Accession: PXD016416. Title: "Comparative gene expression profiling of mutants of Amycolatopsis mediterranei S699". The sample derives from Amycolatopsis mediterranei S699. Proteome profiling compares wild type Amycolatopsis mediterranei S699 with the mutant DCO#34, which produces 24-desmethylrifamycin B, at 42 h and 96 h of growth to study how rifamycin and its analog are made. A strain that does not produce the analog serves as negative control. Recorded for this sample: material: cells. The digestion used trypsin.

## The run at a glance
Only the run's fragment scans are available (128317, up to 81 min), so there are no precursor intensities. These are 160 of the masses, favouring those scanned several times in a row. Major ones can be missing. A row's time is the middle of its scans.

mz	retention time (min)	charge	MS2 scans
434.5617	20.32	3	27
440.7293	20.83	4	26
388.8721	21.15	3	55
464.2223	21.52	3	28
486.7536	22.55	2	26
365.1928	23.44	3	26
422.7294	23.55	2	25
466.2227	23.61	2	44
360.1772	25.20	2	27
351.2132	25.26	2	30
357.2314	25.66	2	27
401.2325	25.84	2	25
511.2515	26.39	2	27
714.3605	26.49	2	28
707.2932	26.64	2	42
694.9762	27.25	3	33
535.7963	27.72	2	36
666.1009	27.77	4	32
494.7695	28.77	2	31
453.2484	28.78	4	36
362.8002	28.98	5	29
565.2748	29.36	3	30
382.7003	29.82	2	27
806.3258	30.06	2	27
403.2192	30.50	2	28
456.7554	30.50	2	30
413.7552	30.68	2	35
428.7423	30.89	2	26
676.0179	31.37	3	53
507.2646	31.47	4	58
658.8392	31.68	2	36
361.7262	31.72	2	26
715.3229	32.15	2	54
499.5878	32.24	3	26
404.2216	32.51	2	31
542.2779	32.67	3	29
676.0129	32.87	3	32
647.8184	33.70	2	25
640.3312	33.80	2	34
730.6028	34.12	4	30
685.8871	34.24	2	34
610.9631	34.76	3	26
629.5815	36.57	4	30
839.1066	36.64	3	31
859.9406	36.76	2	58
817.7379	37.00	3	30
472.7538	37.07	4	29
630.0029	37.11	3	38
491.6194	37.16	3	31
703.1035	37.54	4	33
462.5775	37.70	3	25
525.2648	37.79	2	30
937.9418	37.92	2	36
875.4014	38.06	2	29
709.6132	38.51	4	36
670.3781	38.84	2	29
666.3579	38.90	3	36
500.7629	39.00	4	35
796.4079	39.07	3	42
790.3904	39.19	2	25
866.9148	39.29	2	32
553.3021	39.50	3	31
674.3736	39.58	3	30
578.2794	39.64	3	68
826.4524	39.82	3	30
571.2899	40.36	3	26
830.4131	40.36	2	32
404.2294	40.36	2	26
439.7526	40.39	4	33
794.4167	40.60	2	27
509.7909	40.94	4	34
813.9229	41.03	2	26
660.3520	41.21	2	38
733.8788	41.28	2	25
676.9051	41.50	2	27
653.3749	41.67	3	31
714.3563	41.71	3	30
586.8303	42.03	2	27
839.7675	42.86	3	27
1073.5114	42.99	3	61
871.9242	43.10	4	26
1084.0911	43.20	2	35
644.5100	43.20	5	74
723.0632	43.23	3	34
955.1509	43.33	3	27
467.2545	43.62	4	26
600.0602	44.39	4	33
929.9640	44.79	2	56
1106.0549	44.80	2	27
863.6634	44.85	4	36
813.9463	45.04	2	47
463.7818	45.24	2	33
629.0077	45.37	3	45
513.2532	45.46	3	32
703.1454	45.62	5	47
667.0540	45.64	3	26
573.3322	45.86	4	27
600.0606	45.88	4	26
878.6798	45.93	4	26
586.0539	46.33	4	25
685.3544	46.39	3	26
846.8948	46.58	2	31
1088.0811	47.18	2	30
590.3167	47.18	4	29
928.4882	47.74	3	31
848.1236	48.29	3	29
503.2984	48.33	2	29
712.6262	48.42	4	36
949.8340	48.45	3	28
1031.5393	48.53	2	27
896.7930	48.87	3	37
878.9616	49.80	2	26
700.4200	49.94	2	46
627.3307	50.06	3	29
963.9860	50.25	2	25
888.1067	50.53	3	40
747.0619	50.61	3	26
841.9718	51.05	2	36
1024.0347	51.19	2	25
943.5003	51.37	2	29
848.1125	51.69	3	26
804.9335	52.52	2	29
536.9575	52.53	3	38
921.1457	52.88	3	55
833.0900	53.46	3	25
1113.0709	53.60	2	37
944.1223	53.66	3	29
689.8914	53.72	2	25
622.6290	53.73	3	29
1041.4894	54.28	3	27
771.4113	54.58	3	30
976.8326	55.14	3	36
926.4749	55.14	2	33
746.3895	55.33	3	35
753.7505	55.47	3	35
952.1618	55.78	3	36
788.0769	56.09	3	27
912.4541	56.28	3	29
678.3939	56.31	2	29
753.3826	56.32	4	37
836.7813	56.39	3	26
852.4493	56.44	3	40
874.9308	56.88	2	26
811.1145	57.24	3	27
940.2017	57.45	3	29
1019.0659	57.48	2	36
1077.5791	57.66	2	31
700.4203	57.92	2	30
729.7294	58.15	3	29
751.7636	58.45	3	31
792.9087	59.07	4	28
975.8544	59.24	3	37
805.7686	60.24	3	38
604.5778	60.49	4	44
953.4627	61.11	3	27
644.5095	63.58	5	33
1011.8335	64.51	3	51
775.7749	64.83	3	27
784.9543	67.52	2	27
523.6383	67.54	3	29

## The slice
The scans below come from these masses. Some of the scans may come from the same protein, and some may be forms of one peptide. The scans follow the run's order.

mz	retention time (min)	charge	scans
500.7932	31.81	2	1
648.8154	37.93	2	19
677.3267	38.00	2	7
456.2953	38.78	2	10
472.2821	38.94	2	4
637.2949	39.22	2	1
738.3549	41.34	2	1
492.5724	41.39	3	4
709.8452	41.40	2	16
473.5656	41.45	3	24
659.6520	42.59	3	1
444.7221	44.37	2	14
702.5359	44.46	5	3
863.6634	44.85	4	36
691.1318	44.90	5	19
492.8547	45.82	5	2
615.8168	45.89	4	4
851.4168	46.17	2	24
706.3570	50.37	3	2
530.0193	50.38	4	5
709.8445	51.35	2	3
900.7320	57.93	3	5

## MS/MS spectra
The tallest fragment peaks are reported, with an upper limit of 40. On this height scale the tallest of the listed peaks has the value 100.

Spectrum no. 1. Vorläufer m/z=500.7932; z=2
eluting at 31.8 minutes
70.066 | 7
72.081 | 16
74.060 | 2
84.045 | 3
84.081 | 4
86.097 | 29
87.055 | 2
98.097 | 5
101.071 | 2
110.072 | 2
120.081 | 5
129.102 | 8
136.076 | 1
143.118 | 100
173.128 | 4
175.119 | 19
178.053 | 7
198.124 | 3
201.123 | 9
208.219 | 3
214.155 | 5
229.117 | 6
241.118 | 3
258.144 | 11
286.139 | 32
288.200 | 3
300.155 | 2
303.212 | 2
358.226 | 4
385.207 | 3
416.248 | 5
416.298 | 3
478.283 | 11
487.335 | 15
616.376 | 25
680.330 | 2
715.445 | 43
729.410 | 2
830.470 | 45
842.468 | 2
Annotation: y1 +R 175.119, y2 +K 303.212, y3 +L 416.298, y4 +A 487.335, y5 +E 616.376, y6 +V 715.445, y6^2+ 358.226, y7 +D 830.470, b2 +[Carbamidomethyl]-LD 286.139, b3 +V 385.207, a1 143.118, a2 258.144, int. VE-28 201.123, int. VE 229.117, int. VEA 300.155, imm V 72.081, imm E-18 84.045, imm K-17 84.081, imm L/I 86.097
Peptide call: [Carbamidomethyl]-LDVEALKR [medium, 80%] or none of these [very low, 20%]
Protein: Catalase-peroxidase (katG, A0A9R0NXZ1), if the peptide is right

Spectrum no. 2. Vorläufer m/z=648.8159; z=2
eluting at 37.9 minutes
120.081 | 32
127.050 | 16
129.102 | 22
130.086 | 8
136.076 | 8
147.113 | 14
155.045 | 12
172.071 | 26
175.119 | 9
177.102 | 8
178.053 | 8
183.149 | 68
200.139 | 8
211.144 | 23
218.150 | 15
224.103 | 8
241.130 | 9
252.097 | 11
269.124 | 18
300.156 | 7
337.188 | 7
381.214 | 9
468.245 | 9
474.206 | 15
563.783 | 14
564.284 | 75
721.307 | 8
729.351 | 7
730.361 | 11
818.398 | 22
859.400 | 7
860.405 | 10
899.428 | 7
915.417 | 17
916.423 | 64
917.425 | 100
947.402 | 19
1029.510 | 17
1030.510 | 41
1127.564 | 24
Annotation: y1 +K 147.113, y2 +A 218.150, y3 +Y 381.214, y4 +S 468.245, y6 +NF 729.351, y8 +GE 915.417, b2 +GN 172.071, b3 +P 269.124, b9 916.423, y1-18 129.102, y1-17 130.086, y2-18 200.139, b2-17 155.045, b3-17 252.097, a3 241.130, int. LGE 300.156, imm F 120.081, imm Y 136.076
Peptide call: GNPLGENFSYAK [high, 99%]
Protein: Catalase-peroxidase (katG, A0A9R0NXZ1)

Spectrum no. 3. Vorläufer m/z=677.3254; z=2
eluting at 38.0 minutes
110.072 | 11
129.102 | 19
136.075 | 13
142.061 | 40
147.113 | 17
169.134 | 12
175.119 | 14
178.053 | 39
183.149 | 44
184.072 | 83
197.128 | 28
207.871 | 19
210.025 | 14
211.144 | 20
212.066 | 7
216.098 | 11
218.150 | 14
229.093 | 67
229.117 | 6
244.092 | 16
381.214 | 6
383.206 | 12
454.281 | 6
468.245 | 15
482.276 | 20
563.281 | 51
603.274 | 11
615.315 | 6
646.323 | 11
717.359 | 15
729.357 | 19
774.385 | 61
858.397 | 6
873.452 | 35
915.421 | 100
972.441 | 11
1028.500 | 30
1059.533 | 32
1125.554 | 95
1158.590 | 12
Annotation: no ion series assigned
Peptide call: no confident match

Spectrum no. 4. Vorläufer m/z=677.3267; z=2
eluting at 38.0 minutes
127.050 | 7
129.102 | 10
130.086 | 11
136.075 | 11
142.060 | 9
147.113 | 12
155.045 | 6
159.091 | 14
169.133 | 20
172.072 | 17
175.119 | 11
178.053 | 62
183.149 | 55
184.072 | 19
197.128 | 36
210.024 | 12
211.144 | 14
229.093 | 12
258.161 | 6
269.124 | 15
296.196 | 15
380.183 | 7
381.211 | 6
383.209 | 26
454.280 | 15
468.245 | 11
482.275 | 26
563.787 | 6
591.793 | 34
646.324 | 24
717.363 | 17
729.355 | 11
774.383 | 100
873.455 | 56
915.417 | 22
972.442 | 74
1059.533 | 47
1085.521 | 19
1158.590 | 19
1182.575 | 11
Compared with scan 2, this peptide measures about 57.02 Da heavier. Recurring here: scan 2's b2, b3, y1, y3, y4 and y6. Moved by the same mass: scan 2's y8 to 972.442.
Annotation: y1 +K 147.113, y3 +YA 381.211, y4 +S 468.245, y6 +NF 729.355, y7 +E[Carbamidomethyl] 915.417, y8 +G 972.442, y9 +L 1085.521, y10 +P 1182.575, y10^2+ 591.793, b2 +GN 172.072, b3 +P 269.124, y1-18 129.102, y1-17 130.086, b2-17 155.045, imm Y 136.075
Peptide call: GNPLGE[Carbamidomethyl]NFSYAK [fairly high, 90%]
Protein: Catalase-peroxidase (katG, A0A9R0NXZ1)

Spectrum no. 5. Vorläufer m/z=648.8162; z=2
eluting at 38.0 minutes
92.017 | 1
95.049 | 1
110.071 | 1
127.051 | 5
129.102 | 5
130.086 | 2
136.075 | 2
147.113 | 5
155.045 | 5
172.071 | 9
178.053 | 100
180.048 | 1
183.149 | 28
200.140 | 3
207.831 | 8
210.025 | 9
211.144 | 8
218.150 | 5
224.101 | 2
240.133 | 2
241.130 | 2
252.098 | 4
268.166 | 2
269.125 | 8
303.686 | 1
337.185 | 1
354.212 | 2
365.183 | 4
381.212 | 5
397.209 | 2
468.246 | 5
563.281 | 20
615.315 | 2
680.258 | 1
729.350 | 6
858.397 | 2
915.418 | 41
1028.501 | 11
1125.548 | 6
Same precursor as scan 2 and at about the same time. The peaks in common include scan 2's b2, b3, y1, y2, y3, y4, y6 and y8.
Annotation: y1 +K 147.113, y2 +A 218.150, y3 +Y 381.212, y4 +S 468.246, y5 +F 615.315, y6 +N 729.350, y6^2+ 365.183, y7 +E 858.397, y8 +G 915.418, y9 +L 1028.501, y10 +P 1125.548, y10^2+ 563.281, b2 +GN 172.071, b3 +P 269.125, y1-18 129.102, y1-17 130.086, y2-18 200.140, b2-17 155.045, b3-17 252.098, a3 241.130, int. PL-28 183.149, int. PL 211.144, int. PLG 268.166, int. PLGE 397.209, imm Y 136.075
Peptide call: GNPLGENFSYAK [high, 99%]
Protein: Catalase-peroxidase (katG, A0A9R0NXZ1)

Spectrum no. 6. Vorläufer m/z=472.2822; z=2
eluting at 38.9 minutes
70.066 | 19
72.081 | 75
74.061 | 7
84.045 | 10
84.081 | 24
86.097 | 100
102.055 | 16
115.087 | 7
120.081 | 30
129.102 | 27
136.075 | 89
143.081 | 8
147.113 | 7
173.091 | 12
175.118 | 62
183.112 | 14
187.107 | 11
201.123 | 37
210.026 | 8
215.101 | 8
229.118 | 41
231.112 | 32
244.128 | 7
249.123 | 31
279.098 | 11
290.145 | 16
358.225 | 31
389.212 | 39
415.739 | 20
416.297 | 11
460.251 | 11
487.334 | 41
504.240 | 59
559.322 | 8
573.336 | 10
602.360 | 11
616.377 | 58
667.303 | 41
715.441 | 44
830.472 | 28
Annotation: y1 +R 175.118, y3 +LK 416.297, y4 +A 487.334, y5 +E 616.377, y6 +V 715.441, y6^2+ 358.225, y7 +D 830.472, y7^2+ 415.739, b2 +LD 229.118, a2 201.123, int. DV-28 187.107, int. DV 215.101, imm V 72.081, imm E-18 84.045, imm K-17 84.081, imm L/I 86.097, imm E 102.055
Peptide call: LDVEALKR [high, 99%]
Protein: Catalase-peroxidase (katG, A0A9R0NXZ1)

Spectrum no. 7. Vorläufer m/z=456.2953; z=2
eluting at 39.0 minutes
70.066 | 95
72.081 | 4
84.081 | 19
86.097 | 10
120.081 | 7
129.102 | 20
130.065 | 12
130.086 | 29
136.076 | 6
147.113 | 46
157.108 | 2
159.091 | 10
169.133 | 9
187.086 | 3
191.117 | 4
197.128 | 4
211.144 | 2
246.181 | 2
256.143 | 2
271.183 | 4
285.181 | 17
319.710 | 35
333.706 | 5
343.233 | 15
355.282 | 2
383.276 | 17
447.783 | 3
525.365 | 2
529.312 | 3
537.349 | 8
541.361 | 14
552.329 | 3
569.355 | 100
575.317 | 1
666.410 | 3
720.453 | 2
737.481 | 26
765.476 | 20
Annotation: y1 +K 147.113, y2 +V 246.181, y3 +P 343.233, y4 +W 529.312, b3 +RLL 383.276, b4 +W 569.355, b4^2+ 285.181, b5 +P 666.410, b5^2+ 333.706, b6 +V 765.476, y1-18 129.102, y1-17 130.086, b4-17 552.329, a3 355.282, a4 541.361, a6 737.481, parent-17^2+ 447.783, int. PV-28 169.133, int. PV 197.128, imm P 70.066, imm V 72.081, imm K-17 84.081, imm L/I 86.097, imm W 159.091
Peptide call: RLLWPVK [high, 98%]
Protein: Catalase-peroxidase (katG, A0A9R0NXZ1)

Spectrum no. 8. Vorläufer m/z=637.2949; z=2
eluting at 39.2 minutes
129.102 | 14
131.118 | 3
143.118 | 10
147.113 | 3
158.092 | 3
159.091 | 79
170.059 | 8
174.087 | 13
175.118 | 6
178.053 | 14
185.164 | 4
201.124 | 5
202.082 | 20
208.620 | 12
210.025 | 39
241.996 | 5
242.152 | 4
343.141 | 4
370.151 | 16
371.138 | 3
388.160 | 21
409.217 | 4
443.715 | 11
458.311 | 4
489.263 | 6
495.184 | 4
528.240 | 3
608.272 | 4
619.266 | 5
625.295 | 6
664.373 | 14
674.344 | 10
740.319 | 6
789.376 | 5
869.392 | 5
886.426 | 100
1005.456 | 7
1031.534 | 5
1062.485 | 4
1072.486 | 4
Annotation: y1 +K 147.113, y4 +NLD 489.263, y6 +NA 674.344, y7 +D 789.376, y8 +P 886.426, y8^2+ 443.715, b2 +NS 202.082, b3 +W 388.160, y1-18 129.102, y8-17 869.392, y9-17^2+ 528.240, b3-18 370.151, b3-17 371.138, a2 174.087, int. PDNANL 625.295, imm W 159.091
Peptide call: NSWPDNANLDK [high, 99%]
Protein: Catalase-peroxidase (katG, A0A9R0NXZ1)

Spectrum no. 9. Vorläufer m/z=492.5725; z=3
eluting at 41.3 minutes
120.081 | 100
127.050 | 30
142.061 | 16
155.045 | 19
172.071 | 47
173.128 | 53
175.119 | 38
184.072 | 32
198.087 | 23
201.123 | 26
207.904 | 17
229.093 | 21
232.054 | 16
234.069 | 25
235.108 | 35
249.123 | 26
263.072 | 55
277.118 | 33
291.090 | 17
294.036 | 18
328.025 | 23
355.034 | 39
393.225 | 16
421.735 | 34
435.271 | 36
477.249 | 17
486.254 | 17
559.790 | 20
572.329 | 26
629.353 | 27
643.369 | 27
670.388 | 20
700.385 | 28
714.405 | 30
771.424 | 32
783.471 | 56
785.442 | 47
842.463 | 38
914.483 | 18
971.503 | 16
Annotation: y1 +R 175.119, y3 +FI 435.271, y4 +H[Carbamidomethyl] 629.353, y5 +A 700.385, y6 +A 771.424, y7 +A 842.463, y7^2+ 421.735, y8 +E 971.503, y8^2+ 486.254, y9^2+ +F 559.790, b2 +GN 172.071, y8-18^2+ 477.249, b2-17 155.045, imm F 120.081
Peptide call: GNADFEAAAH[Carbamidomethyl]FIR [low, 45%] or GNADFE[Carbamidomethyl]AAAHFIR [very low, 25%] or none of these [very low, 30%]
Protein: Catalase-peroxidase (katG, A0A9R0NXZ1), if the peptide is right

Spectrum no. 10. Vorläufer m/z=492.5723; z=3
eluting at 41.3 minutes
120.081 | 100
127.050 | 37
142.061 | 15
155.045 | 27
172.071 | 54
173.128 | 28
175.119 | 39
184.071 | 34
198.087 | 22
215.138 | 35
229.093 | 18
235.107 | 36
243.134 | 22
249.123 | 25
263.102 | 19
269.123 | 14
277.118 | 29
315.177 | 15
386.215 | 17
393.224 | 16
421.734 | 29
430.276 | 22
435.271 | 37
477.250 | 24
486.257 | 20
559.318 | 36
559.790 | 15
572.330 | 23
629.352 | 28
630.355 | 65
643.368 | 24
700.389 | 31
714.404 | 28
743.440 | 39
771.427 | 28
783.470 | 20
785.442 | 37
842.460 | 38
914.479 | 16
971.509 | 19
Annotation: no ion series assigned
Peptide call: unknown

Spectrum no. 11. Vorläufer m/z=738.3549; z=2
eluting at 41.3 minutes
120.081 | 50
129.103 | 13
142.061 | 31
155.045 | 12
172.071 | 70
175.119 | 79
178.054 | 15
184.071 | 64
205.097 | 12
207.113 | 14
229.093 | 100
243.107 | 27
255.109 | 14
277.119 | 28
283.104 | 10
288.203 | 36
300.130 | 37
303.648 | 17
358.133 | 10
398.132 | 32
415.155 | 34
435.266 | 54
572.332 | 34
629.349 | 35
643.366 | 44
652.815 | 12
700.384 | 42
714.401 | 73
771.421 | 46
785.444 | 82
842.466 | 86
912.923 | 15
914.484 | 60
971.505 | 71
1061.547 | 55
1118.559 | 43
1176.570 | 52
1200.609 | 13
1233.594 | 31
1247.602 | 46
Annotation: y1 +R 175.119, y2 +I 288.203, y3 +F 435.266, y4 +H 572.332, y5 +A 643.366, y6 +A 714.401, y7 +A 785.444, y8 +E 914.484, y9 +F 1061.547, y10 +D 1176.570, y11 +A 1247.602, b2 +[Carbamidomethyl]-GN 229.093, b3 +A 300.130, b4 +D 415.155, b3-17 283.104, b4-17 398.132, int. FE 277.119, imm F 120.081
Peptide call: [Carbamidomethyl]-GNADFEAAAHFIR [very low, 35%] or GNAD[Carbamidomethyl]FEAAAHFIR [very low, 30%] or none of these [very low, 35%]
Protein: Catalase-peroxidase (katG, A0A9R0NXZ1), if the peptide is right

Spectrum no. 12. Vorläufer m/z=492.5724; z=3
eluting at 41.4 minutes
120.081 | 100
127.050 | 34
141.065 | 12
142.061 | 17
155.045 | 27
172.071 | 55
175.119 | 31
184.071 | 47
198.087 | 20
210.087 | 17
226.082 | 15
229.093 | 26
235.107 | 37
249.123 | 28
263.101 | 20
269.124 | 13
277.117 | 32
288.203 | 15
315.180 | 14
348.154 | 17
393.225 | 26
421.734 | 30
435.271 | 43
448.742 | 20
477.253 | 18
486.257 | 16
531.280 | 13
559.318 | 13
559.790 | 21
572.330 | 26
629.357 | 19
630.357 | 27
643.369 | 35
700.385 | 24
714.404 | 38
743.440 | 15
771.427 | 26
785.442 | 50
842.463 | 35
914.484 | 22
Annotation: y1 +R 175.119, y2 +I 288.203, y3 +F 435.271, y4 +H 572.330, y5 +A 643.369, y6 +A 714.404, y7 +A 785.442, y7^2+ 393.225, y8 +E 914.484, y9^2+ +F 531.280, b2 +GN 172.071, y8-18^2+ 448.742, b2-17 155.045, b3-17 226.082, int. FE-28 249.123, int. FE 277.117, int. FEA 348.154, imm F 120.081
Peptide call: GNAD[Carbamidomethyl]FEAAAHFIR [very low, 35%] or GNADFE[Carbamidomethyl]AAAHFIR [very low, 20%] or GNADFEAAAH[Carbamidomethyl]FIR [very low, 5%] or none of these [low, 40%]
Protein: Catalase-peroxidase (katG, A0A9R0NXZ1), if the peptide is right

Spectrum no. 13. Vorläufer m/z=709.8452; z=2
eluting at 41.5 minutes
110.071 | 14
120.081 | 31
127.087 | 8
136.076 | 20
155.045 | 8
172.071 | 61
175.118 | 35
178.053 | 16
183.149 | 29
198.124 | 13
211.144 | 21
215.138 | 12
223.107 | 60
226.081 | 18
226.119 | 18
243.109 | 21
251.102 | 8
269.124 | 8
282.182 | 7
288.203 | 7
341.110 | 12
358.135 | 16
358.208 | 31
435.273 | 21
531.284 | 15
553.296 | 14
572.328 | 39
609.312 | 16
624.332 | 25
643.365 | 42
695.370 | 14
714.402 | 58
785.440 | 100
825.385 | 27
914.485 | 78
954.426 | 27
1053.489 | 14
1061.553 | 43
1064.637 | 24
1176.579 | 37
Annotation: y1 +R 175.118, y2 +I 288.203, y3 +F 435.273, y4 +H 572.328, y5 +A 643.365, y6 +A 714.402, y7 +A 785.440, y8 +E 914.485, y9 +F 1061.553, y9^2+ 531.284, y10 +D 1176.579, b2 +GN 172.071, b3 +A 243.109, b4 +D 358.135, b2-17 155.045, b3-17 226.081, b4-17 341.110, imm H 110.071, imm F 120.081
Peptide call: GNADFEAAAHFIR [high, 99%]
Protein: Catalase-peroxidase (katG, A0A9R0NXZ1)

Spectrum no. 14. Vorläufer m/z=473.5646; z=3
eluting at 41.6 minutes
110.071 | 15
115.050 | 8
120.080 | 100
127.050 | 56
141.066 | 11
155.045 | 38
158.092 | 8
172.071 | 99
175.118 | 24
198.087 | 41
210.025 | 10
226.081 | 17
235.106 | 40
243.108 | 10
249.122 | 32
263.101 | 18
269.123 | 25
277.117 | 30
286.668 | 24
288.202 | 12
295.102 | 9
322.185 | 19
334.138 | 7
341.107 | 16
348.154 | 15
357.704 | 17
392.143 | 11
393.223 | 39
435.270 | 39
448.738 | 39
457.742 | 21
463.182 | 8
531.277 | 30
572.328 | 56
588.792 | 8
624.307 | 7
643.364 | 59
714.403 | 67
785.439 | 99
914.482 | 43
Same neutral mass as scan 13, at another charge and at about the same time. Recurring here: scan 13's y2, y3, y4, y5, y6, y7, y8 and y9^2+.
Annotation: y1 +R 175.118, y2 +I 288.202, y3 +F 435.270, y4 +H 572.328, y4^2+ 286.668, y5 +A 643.364, y5^2+ 322.185, y6 +A 714.403, y6^2+ 357.704, y7 +A 785.439, y7^2+ 393.223, y8 +E 914.482, y8^2+ 457.742, y9^2+ +F 531.277, y10^2+ +D 588.792, y11^2+ +A 624.307, b2 +GN 172.071, b3 +A 243.108, y1-17 158.092, y8-18^2+ 448.738, b2-17 155.045, b3-17 226.081, b4-17 341.107, int. DF-28 235.106, int. FE-28 249.122, int. DF 263.101, int. FE 277.117, int. ADF 334.138, int. FEA 348.154, int. DFE 392.143, int. ADFE 463.182, imm H 110.071, imm F 120.080
Peptide call: GNADFEAAAHFIR [high, 99%]
Protein: Catalase-peroxidase (katG, A0A9R0NXZ1)

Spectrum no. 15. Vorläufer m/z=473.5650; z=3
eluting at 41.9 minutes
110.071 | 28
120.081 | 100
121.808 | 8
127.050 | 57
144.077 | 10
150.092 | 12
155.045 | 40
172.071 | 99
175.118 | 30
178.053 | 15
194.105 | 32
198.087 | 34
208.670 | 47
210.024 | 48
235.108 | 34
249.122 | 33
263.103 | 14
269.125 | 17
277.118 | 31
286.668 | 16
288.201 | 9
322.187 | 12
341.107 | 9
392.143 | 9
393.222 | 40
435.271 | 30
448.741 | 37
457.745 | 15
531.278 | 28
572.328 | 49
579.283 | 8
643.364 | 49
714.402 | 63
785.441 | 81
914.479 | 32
The same precursor as scan 14 and at about the same time. Shared peaks include that scan's y5, y5^2+, y6, y7, y7^2+, y8, y8^2+ and y9^2+.
Annotation: y1 +R 175.118, y2 +I 288.201, y3 +F 435.271, y4 +H 572.328, y4^2+ 286.668, y5 +A 643.364, y5^2+ 322.187, y6 +A 714.402, y7 +A 785.441, y7^2+ 393.222, y8 +E 914.479, y8^2+ 457.745, y9^2+ +F 531.278, b2 +GN 172.071, y8-18^2+ 448.741, b2-17 155.045, b4-17 341.107, a2 144.077, int. DF-28 235.108, int. FE-28 249.122, int. DF 263.103, int. FE 277.118, int. DFE 392.143, imm H 110.071, imm F 120.081
Peptide call: GNADFEAAAHFIR [high, 99%]
Protein: Catalase-peroxidase (katG, A0A9R0NXZ1)

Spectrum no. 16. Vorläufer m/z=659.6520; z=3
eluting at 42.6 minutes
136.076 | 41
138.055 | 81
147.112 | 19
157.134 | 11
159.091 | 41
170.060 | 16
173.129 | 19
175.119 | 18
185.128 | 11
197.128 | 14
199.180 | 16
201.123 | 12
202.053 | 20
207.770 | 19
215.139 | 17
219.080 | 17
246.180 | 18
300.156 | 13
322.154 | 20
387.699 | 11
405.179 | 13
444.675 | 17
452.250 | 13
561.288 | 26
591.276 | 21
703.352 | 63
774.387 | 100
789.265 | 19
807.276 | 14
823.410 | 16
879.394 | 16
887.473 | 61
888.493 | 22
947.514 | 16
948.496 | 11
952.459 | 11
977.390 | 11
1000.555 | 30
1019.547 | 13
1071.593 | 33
Annotation: y1 +K 147.112, y4 +TFG 452.250, y7 +GGH 703.352, y8 +A 774.387, y8^2+ 387.699, y9 +I 887.473, y10 +L 1000.555, y11 +A 1071.593, b2 +AM[Oxidation] 219.080, b7 807.276, b9 +VA 977.390, b7-18 789.265, int. AL-28 157.134, int. TV-28 173.129, int. AL 185.128, int. TV 201.123
Peptide call: AM[Oxidation]NDEETVALIAGGHTFGK [high, 99%]
Protein: Catalase-peroxidase (katG, A0A9R0NXZ1)

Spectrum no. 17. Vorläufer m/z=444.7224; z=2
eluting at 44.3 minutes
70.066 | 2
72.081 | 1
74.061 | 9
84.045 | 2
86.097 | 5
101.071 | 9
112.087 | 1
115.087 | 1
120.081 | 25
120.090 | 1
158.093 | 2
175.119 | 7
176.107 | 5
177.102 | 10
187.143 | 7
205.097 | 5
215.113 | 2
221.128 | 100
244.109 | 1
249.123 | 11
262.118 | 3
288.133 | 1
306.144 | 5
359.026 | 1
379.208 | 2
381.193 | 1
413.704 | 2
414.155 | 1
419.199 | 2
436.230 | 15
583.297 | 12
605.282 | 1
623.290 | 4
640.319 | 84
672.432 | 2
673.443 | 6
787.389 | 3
Annotation: y1 +R 175.119, y3 +FG 379.208, y4 +G 436.230, y5 +F 583.297, y6 +G 640.319, y7 +F 787.389, b2 +TF 249.123, b3 +G 306.144, y1-17 158.093, y2-17 215.113, y4-17 419.199, y6-17 623.290, b3-18 288.133, a1 74.061, a2 221.128, int. FG-28 177.102, int. FG 205.097, int. GFG 262.118, imm R-17 112.087, imm F 120.081
Peptide call: TFGFGFGR [high, 99%]
Protein: Catalase-peroxidase (katG, A0A9R0NXZ1)

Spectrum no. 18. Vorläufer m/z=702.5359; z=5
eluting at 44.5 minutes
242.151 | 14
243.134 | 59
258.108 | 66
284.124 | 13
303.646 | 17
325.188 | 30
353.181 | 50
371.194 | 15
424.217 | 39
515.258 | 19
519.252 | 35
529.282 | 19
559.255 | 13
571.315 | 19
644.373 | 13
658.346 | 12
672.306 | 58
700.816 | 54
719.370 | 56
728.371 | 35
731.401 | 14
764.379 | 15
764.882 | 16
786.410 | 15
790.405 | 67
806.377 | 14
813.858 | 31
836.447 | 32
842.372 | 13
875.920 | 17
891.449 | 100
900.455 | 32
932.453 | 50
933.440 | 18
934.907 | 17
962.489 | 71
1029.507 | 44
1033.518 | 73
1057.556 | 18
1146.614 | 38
Annotation: no ion series assigned
Peptide call: no confident match

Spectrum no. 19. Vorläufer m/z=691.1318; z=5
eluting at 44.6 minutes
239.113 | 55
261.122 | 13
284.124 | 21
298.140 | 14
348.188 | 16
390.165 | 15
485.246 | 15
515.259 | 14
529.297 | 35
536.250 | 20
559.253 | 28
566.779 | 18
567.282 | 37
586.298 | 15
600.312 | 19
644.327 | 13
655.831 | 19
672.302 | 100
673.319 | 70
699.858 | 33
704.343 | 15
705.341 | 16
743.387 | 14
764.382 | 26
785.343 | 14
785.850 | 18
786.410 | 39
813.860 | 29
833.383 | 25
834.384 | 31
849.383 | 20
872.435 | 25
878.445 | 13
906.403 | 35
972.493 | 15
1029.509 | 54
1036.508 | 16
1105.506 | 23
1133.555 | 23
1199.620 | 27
Annotation: y4 348.188, y5 +H 485.246, y6 +T 586.298, y7 +S 673.319, y8 +L 786.410, y9 +W 972.493, y10 +G 1029.509, y10^2+ 515.259, y12 +GL 1199.620, y12^2+ 600.312, y14^2+ +AQ 699.858, y15^2+ +E 764.382, b2 +TH 239.113, b12^2+ 559.253, b14^2+ +PE 672.302, b16^2+ +PE 785.343, b17^2+ +G 813.860, b18^2+ +A 849.383, b19^2+ +N 906.403, y13-17^2+ 655.831, int. GPE 284.124, b16^2+ iso1 785.850
Peptide call: THGAGVADDHVGPEPEGANLEAQGLGWLSTHGSGK [high, 99%]
Protein: Catalase-peroxidase (katG, A0A9R0NXZ1)

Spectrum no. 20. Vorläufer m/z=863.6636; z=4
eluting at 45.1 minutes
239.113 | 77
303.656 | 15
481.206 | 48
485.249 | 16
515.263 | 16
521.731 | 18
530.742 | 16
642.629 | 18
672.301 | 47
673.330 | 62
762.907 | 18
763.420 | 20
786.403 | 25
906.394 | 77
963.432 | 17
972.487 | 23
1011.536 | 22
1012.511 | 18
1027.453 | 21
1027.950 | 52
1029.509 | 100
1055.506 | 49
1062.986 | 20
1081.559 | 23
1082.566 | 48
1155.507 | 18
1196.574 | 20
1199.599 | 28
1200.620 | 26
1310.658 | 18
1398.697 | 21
The same neutral mass as scan 19, in a different charge state and at about the same time. Shared peaks include that scan's b19^2+, y5, y7, y8, y9, y10, y10^2+ and y12.
Annotation: y5 485.249, y7 +ST 673.330, y8 +L 786.403, y9 +W 972.487, y10 +G 1029.509, y10^2+ 515.263, y12 +GL 1199.599, y14 +AQ 1398.697, y24^2+ 1196.574, b2 +TH 239.113, b10^2+ 481.206, b11^2+ +V 530.742, b14^2+ +GPE 672.301, b19^2+ 906.394, b21^2+ +LE 1027.453, b22^2+ +A 1062.986, b24^2+ +QG 1155.507, y13-17 1310.658, b11-18^2+ 521.731
Peptide call: THGAGVADDHVGPEPEGANLEAQGLGWLSTHGSGK [fairly high, 90%]
Protein: Catalase-peroxidase (katG, A0A9R0NXZ1)

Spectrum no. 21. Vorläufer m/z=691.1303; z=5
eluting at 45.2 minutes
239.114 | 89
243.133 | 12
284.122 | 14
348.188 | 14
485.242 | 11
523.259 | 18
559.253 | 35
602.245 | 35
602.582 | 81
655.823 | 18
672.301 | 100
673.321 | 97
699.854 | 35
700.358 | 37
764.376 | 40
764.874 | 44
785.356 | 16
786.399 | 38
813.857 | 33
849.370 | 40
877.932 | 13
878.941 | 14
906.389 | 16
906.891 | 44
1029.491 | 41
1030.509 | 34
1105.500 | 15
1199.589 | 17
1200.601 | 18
Same precursor as scan 19. Shared peaks include scan 19's b19^2+, y4, y5, y7, y8, y10, y14^2+ and y15^2+.
Annotation: y4 348.188, y5 +H 485.242, y7 +ST 673.321, y8 +L 786.399, y10 +GW 1029.491, y12 +GL 1199.589, y14^2+ +AQ 699.854, y15^2+ +E 764.376, y17^2+ +NL 877.932, b2 +TH 239.114, b6 523.259, b12^2+ 559.253, b14^2+ +PE 672.301, b16^2+ +PE 785.356, b17^2+ +G 813.857, b18^2+ +A 849.370, b19^2+ +N 906.389, y13-17^2+ 655.823, int. LE 243.133, int. GPE 284.122, y14^2+ iso1 700.358, y15^2+ iso1 764.874, y12 iso1 1200.601
Peptide call: THGAGVADDHVGPEPEGANLEAQGLGWLSTHGSGK [fairly high, 90%]
Protein: Catalase-peroxidase (katG, A0A9R0NXZ1)

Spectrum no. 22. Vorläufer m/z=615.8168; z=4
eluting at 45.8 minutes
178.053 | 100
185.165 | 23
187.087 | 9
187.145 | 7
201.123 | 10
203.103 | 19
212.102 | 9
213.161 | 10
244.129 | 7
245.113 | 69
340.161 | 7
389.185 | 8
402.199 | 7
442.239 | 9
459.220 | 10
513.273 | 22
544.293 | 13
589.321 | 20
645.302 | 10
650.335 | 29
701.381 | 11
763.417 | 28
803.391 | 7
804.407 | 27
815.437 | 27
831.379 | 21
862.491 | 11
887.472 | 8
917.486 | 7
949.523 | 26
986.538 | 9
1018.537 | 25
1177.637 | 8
Annotation: y4 442.239, y5 +A 513.273, y6 +H 650.335, y7 +L 763.417, y8 +V 862.491, y9 +S 949.523, y11 +DL 1177.637, y11^2+ 589.321, y15^2+ 815.437, b4 459.220, b5 +W 645.302, b6 +W 831.379, y2-17 201.123, y13-17^2+ 701.381, int. PNQ 340.161
Peptide call: TNKDWWPNQLDLSVLHAHSAK [high, 99%]
Protein: Catalase-peroxidase (katG, A0A9R0NXZ1)

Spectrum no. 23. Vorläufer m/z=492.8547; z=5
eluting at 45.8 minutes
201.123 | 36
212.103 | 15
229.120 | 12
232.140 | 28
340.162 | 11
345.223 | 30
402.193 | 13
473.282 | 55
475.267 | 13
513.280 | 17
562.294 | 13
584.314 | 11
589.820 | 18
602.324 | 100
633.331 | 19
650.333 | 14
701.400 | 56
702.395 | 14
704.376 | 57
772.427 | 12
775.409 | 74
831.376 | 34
The same neutral mass as scan 22, in a different charge state and at about the same time. Shared peaks include that scan's b6, y5 and y6.
Annotation: y5 513.280, y6 +H 650.333, y9^2+ +SVL 475.267, b6 831.376, y2-17 201.123
Peptide call: TNKDWWPNQLDLSVLHAHSAK [low, 60%] or none of these [low, 40%]
Protein: Catalase-peroxidase (katG, A0A9R0NXZ1), if the peptide is right

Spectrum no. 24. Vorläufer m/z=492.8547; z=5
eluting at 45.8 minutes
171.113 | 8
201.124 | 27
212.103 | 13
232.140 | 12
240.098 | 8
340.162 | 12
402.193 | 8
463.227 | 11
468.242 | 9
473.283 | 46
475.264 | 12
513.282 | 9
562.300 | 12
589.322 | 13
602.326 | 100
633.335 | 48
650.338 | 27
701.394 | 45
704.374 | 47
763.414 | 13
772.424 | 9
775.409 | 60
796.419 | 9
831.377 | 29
Same neutral mass as scan 22, at another charge and at about the same time. Recurring here: scan 22's b6, y5, y6, y7 and y11^2+.
Annotation: y5 513.282, y6 +H 650.338, y7 +L 763.414, y9^2+ +SV 475.264, y11^2+ +DL 589.322, b6 831.377, y2-17 201.124, int. PNQ 340.162
Peptide call: TNKDWWPNQLDLSVLHAHSAK [fairly high, 90%]
Protein: Catalase-peroxidase (katG, A0A9R0NXZ1)

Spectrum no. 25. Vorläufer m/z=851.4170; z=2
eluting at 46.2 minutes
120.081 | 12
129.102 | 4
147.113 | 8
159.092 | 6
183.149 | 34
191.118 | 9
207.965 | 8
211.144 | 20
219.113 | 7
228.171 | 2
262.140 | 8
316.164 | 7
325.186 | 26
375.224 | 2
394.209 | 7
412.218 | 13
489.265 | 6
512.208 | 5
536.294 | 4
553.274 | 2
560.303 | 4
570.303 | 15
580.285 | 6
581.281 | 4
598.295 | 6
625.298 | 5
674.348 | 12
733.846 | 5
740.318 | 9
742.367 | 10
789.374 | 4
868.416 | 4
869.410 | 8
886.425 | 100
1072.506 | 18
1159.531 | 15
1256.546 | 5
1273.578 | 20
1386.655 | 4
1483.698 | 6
Relative to scan 8, the neutral mass is about 428.24 Da heavier. The peaks in common include that scan's y1, y4, y6, y7 and y8.
Annotation: y1 +K 147.113, y2 +D 262.140, y3 +L 375.224, y4 +N 489.265, y5 +A 560.303, y6 +N 674.348, y7 +D 789.374, y8 +P 886.425, y9 +W 1072.506, y10 +S 1159.531, y11 +N 1273.578, y12 +L 1386.655, y13^2+ +P 742.367, b2 +FA 219.113, b3 +P 316.164, y1-18 129.102, y8-18 868.416, y11-17 1256.546, y13-17^2+ 733.846, a2 191.118, int. PL-28 183.149, int. PL 211.144, int. PLN 325.186, int. PLNS 412.218, int. PDNAN 512.208, int. PLNSW 598.295, int. PDNANL 625.298, imm F 120.081, imm W 159.092
Peptide call: FAPLNSWPDNANLDK [high, 99%]
Protein: Catalase-peroxidase (katG, A0A9R0NXZ1)

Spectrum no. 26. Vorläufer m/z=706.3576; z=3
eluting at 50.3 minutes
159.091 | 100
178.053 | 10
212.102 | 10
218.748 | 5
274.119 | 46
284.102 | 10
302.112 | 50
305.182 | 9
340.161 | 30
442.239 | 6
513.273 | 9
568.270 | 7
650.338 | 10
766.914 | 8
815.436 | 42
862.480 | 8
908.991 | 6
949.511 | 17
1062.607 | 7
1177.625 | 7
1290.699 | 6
Against scan 22, the neutral mass is about 343.19 Da lighter. Shared peaks include scan 22's y4, y5, y6, y8, y9, y11 and y15^2+. Moved by the same mass: that scan's b5 to 302.112 (b2 here).
Annotation: y3 +SAK 305.182, y4 +H 442.239, y5 +A 513.273, y6 +H 650.338, y8 +VL 862.480, y9 +S 949.511, y10 +L 1062.607, y11 +D 1177.625, y12 +L 1290.699, y14^2+ +NQ 766.914, y15^2+ +P 815.436, b2 +DW 302.112, b2-18 284.102, a2 274.119, int. PN 212.102, int. PNQ 340.161, int. PNQLD 568.270, imm W 159.091
Peptide call: DWWPNQLDLSVLHAHSAK [high, 99%]
Protein: Catalase-peroxidase (katG, A0A9R0NXZ1)

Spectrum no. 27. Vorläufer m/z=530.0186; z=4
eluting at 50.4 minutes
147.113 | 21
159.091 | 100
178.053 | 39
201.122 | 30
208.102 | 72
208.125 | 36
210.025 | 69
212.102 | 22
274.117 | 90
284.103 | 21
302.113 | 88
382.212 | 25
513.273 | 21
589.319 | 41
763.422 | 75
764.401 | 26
Compared with scan 24, the neutral mass is about 343.19 Da lighter. Shared peaks include scan 24's y5, y7 and y11^2+.
Annotation: y1 +K 147.113, y5 513.273, y7 +LH 763.422, y7^2+ 382.212, y11^2+ 589.319, b2 +DW 302.113, y2-17 201.122, b2-18 284.103, a2 274.117, int. PN 212.102, imm W 159.091
Peptide call: DWWPNQLDLSVLHAHSAK [fairly high, 90%]
Protein: Catalase-peroxidase (katG, A0A9R0NXZ1)

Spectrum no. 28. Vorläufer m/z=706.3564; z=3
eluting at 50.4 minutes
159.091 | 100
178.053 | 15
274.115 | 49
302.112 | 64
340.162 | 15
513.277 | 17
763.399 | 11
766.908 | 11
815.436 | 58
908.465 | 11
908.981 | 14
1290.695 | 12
The same precursor as scan 26 and at about the same time. Recurring here: that scan's b2, y5, y12, y14^2+ and y15^2+.
Annotation: y5 513.277, y12 1290.695, y14^2+ +NQ 766.908, y15^2+ +P 815.436, y16^2+ +W 908.465, b2 +DW 302.112, a2 274.115, int. PNQ 340.162, imm W 159.091
Peptide call: DWWPNQLDLSVLHAHSAK [fairly high, 90%]
Protein: Catalase-peroxidase (katG, A0A9R0NXZ1)

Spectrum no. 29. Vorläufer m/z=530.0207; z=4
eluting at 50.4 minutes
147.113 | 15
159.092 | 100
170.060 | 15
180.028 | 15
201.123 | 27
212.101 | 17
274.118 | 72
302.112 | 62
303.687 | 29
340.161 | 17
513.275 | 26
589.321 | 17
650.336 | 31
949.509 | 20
Same neutral mass as scan 26, in a different charge state and at about the same time. The peaks in common include scan 26's b2, y5, y6 and y9.
Annotation: y1 +K 147.113, y5 513.275, y6 +H 650.336, y9 +SVL 949.509, y11^2+ +DL 589.321, b2 +DW 302.112, y2-17 201.123, a2 274.118, int. PN 212.101, int. PNQ 340.161, imm W 159.092
Peptide call: DWWPNQLDLSVLHAHSAK [fairly high, 90%]
Protein: Catalase-peroxidase (katG, A0A9R0NXZ1)

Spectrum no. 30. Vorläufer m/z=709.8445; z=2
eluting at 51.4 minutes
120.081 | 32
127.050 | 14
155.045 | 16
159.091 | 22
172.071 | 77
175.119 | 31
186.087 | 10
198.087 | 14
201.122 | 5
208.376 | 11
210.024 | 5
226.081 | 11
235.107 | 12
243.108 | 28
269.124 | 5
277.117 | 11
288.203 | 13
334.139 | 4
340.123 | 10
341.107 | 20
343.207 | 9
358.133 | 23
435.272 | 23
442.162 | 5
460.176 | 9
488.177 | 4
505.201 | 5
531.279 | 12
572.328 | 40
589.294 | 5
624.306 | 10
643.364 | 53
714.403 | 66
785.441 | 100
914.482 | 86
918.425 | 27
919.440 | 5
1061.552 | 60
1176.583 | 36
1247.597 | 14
The same neutral mass as scan 15, in a different charge state, but 9 min later. Recurring here: scan 15's y2, y3, y4, y5, y6, y7, y8 and y9^2+.
Annotation: y1 +R 175.119, y2 +I 288.203, y3 +F 435.272, y4 +H 572.328, y5 +A 643.364, y6 +A 714.403, y7 +A 785.441, y8 +E 914.482, y9 +F 1061.552, y9^2+ 531.279, y10 +D 1176.583, y11 +A 1247.597, y11^2+ 624.306, b2 +GN 172.071, b3 +A 243.108, b4 +D 358.133, b5 +F 505.201, b2-17 155.045, b3-17 226.081, b4-18 340.123, b4-17 341.107, b5-17 488.177, int. NA 186.087, int. FE 277.117, int. ADF 334.139, imm F 120.081
Peptide call: GNADFEAAAHFIR [high, 99%]
Protein: Catalase-peroxidase (katG, A0A9R0NXZ1)

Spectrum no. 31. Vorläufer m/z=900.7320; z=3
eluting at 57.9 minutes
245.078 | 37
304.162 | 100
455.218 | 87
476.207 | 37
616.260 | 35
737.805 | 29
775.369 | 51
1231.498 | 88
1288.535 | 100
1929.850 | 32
Annotation: y2 +ER 304.162, y4 +GD 476.207, y6 +WL 775.369, y10 1231.498, y10^2+ 616.260, y11 +G 1288.535, y12^2+ +W 737.805, b2 +ED 245.078
Peptide call: EDVWEPEEVIWGPEDDWLGDER [fairly high, 90%]
Protein: Catalase-peroxidase (katG, A0A9R0NXZ1)

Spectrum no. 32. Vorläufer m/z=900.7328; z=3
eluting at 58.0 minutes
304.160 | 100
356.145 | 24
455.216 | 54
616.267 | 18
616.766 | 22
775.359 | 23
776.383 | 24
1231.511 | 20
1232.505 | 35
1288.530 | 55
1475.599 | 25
The same precursor as scan 31 and at about the same time. The peaks in common include scan 31's y2, y6, y10, y10^2+ and y11.
Annotation: y2 +ER 304.160, y6 775.359, y10 1231.511, y10^2+ 616.267, y11 +G 1288.530, int. EPE 356.145, y10^2+ iso1 616.766
Peptide call: EDVWEPEEVIWGPEDDWLGDER [low, 60%] or none of these [low, 40%]
Protein: Catalase-peroxidase (katG, A0A9R0NXZ1), if the peptide is right

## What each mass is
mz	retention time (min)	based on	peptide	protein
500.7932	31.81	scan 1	[Carbamidomethyl]-LDVEALKR (uncertain)	katG, if the peptide is right
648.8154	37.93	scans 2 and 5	GNPLGENFSYAK	katG
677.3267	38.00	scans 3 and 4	GNPLGE[Carbamidomethyl]NFSYAK	katG
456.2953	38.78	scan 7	RLLWPVK	katG
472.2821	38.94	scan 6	LDVEALKR	katG
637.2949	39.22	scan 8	NSWPDNANLDK	katG
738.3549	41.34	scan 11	[Carbamidomethyl]-GNADFEAAAHFIR (only a guess)	katG, if the peptide is right
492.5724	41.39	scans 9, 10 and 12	GNADFEAAAH[Carbamidomethyl]FIR (only a guess)	katG, if the peptide is right
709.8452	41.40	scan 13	GNADFEAAAHFIR	katG
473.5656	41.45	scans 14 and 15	GNADFEAAAHFIR	katG
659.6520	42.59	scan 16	AM[Oxidation]NDEETVALIAGGHTFGK	katG
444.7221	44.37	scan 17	TFGFGFGR	katG
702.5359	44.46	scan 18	unlabelled	-
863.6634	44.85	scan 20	THGAGVADDHVGPEPEGANLEAQGLGWLSTHGSGK	katG
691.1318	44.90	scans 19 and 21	THGAGVADDHVGPEPEGANLEAQGLGWLSTHGSGK	katG
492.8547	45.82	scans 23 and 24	TNKDWWPNQLDLSVLHAHSAK	katG
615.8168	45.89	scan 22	TNKDWWPNQLDLSVLHAHSAK	katG
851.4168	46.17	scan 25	FAPLNSWPDNANLDK	katG
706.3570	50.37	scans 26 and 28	DWWPNQLDLSVLHAHSAK	katG
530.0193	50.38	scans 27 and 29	DWWPNQLDLSVLHAHSAK	katG
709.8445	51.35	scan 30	GNADFEAAAHFIR	katG
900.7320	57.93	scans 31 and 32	EDVWEPEEVIWGPEDDWLGDER	katG

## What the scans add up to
- Scans 2, 4, 5, 6, 7, 8, 13, 14, 15, 16, 17, 19, 20, 21, 22, 24, 25, 26, 27, 28, 29, 30 and 31: 12 peptides of Catalase-peroxidase (katG, A0A9R0NXZ1). These scans cover residues 54-86, 91-98, 149-163, 166-172, 200-229, 257-269 and 276-329 of its 757 residues. Scans 1, 9, 11, 12, 23 and 32 may belong here too.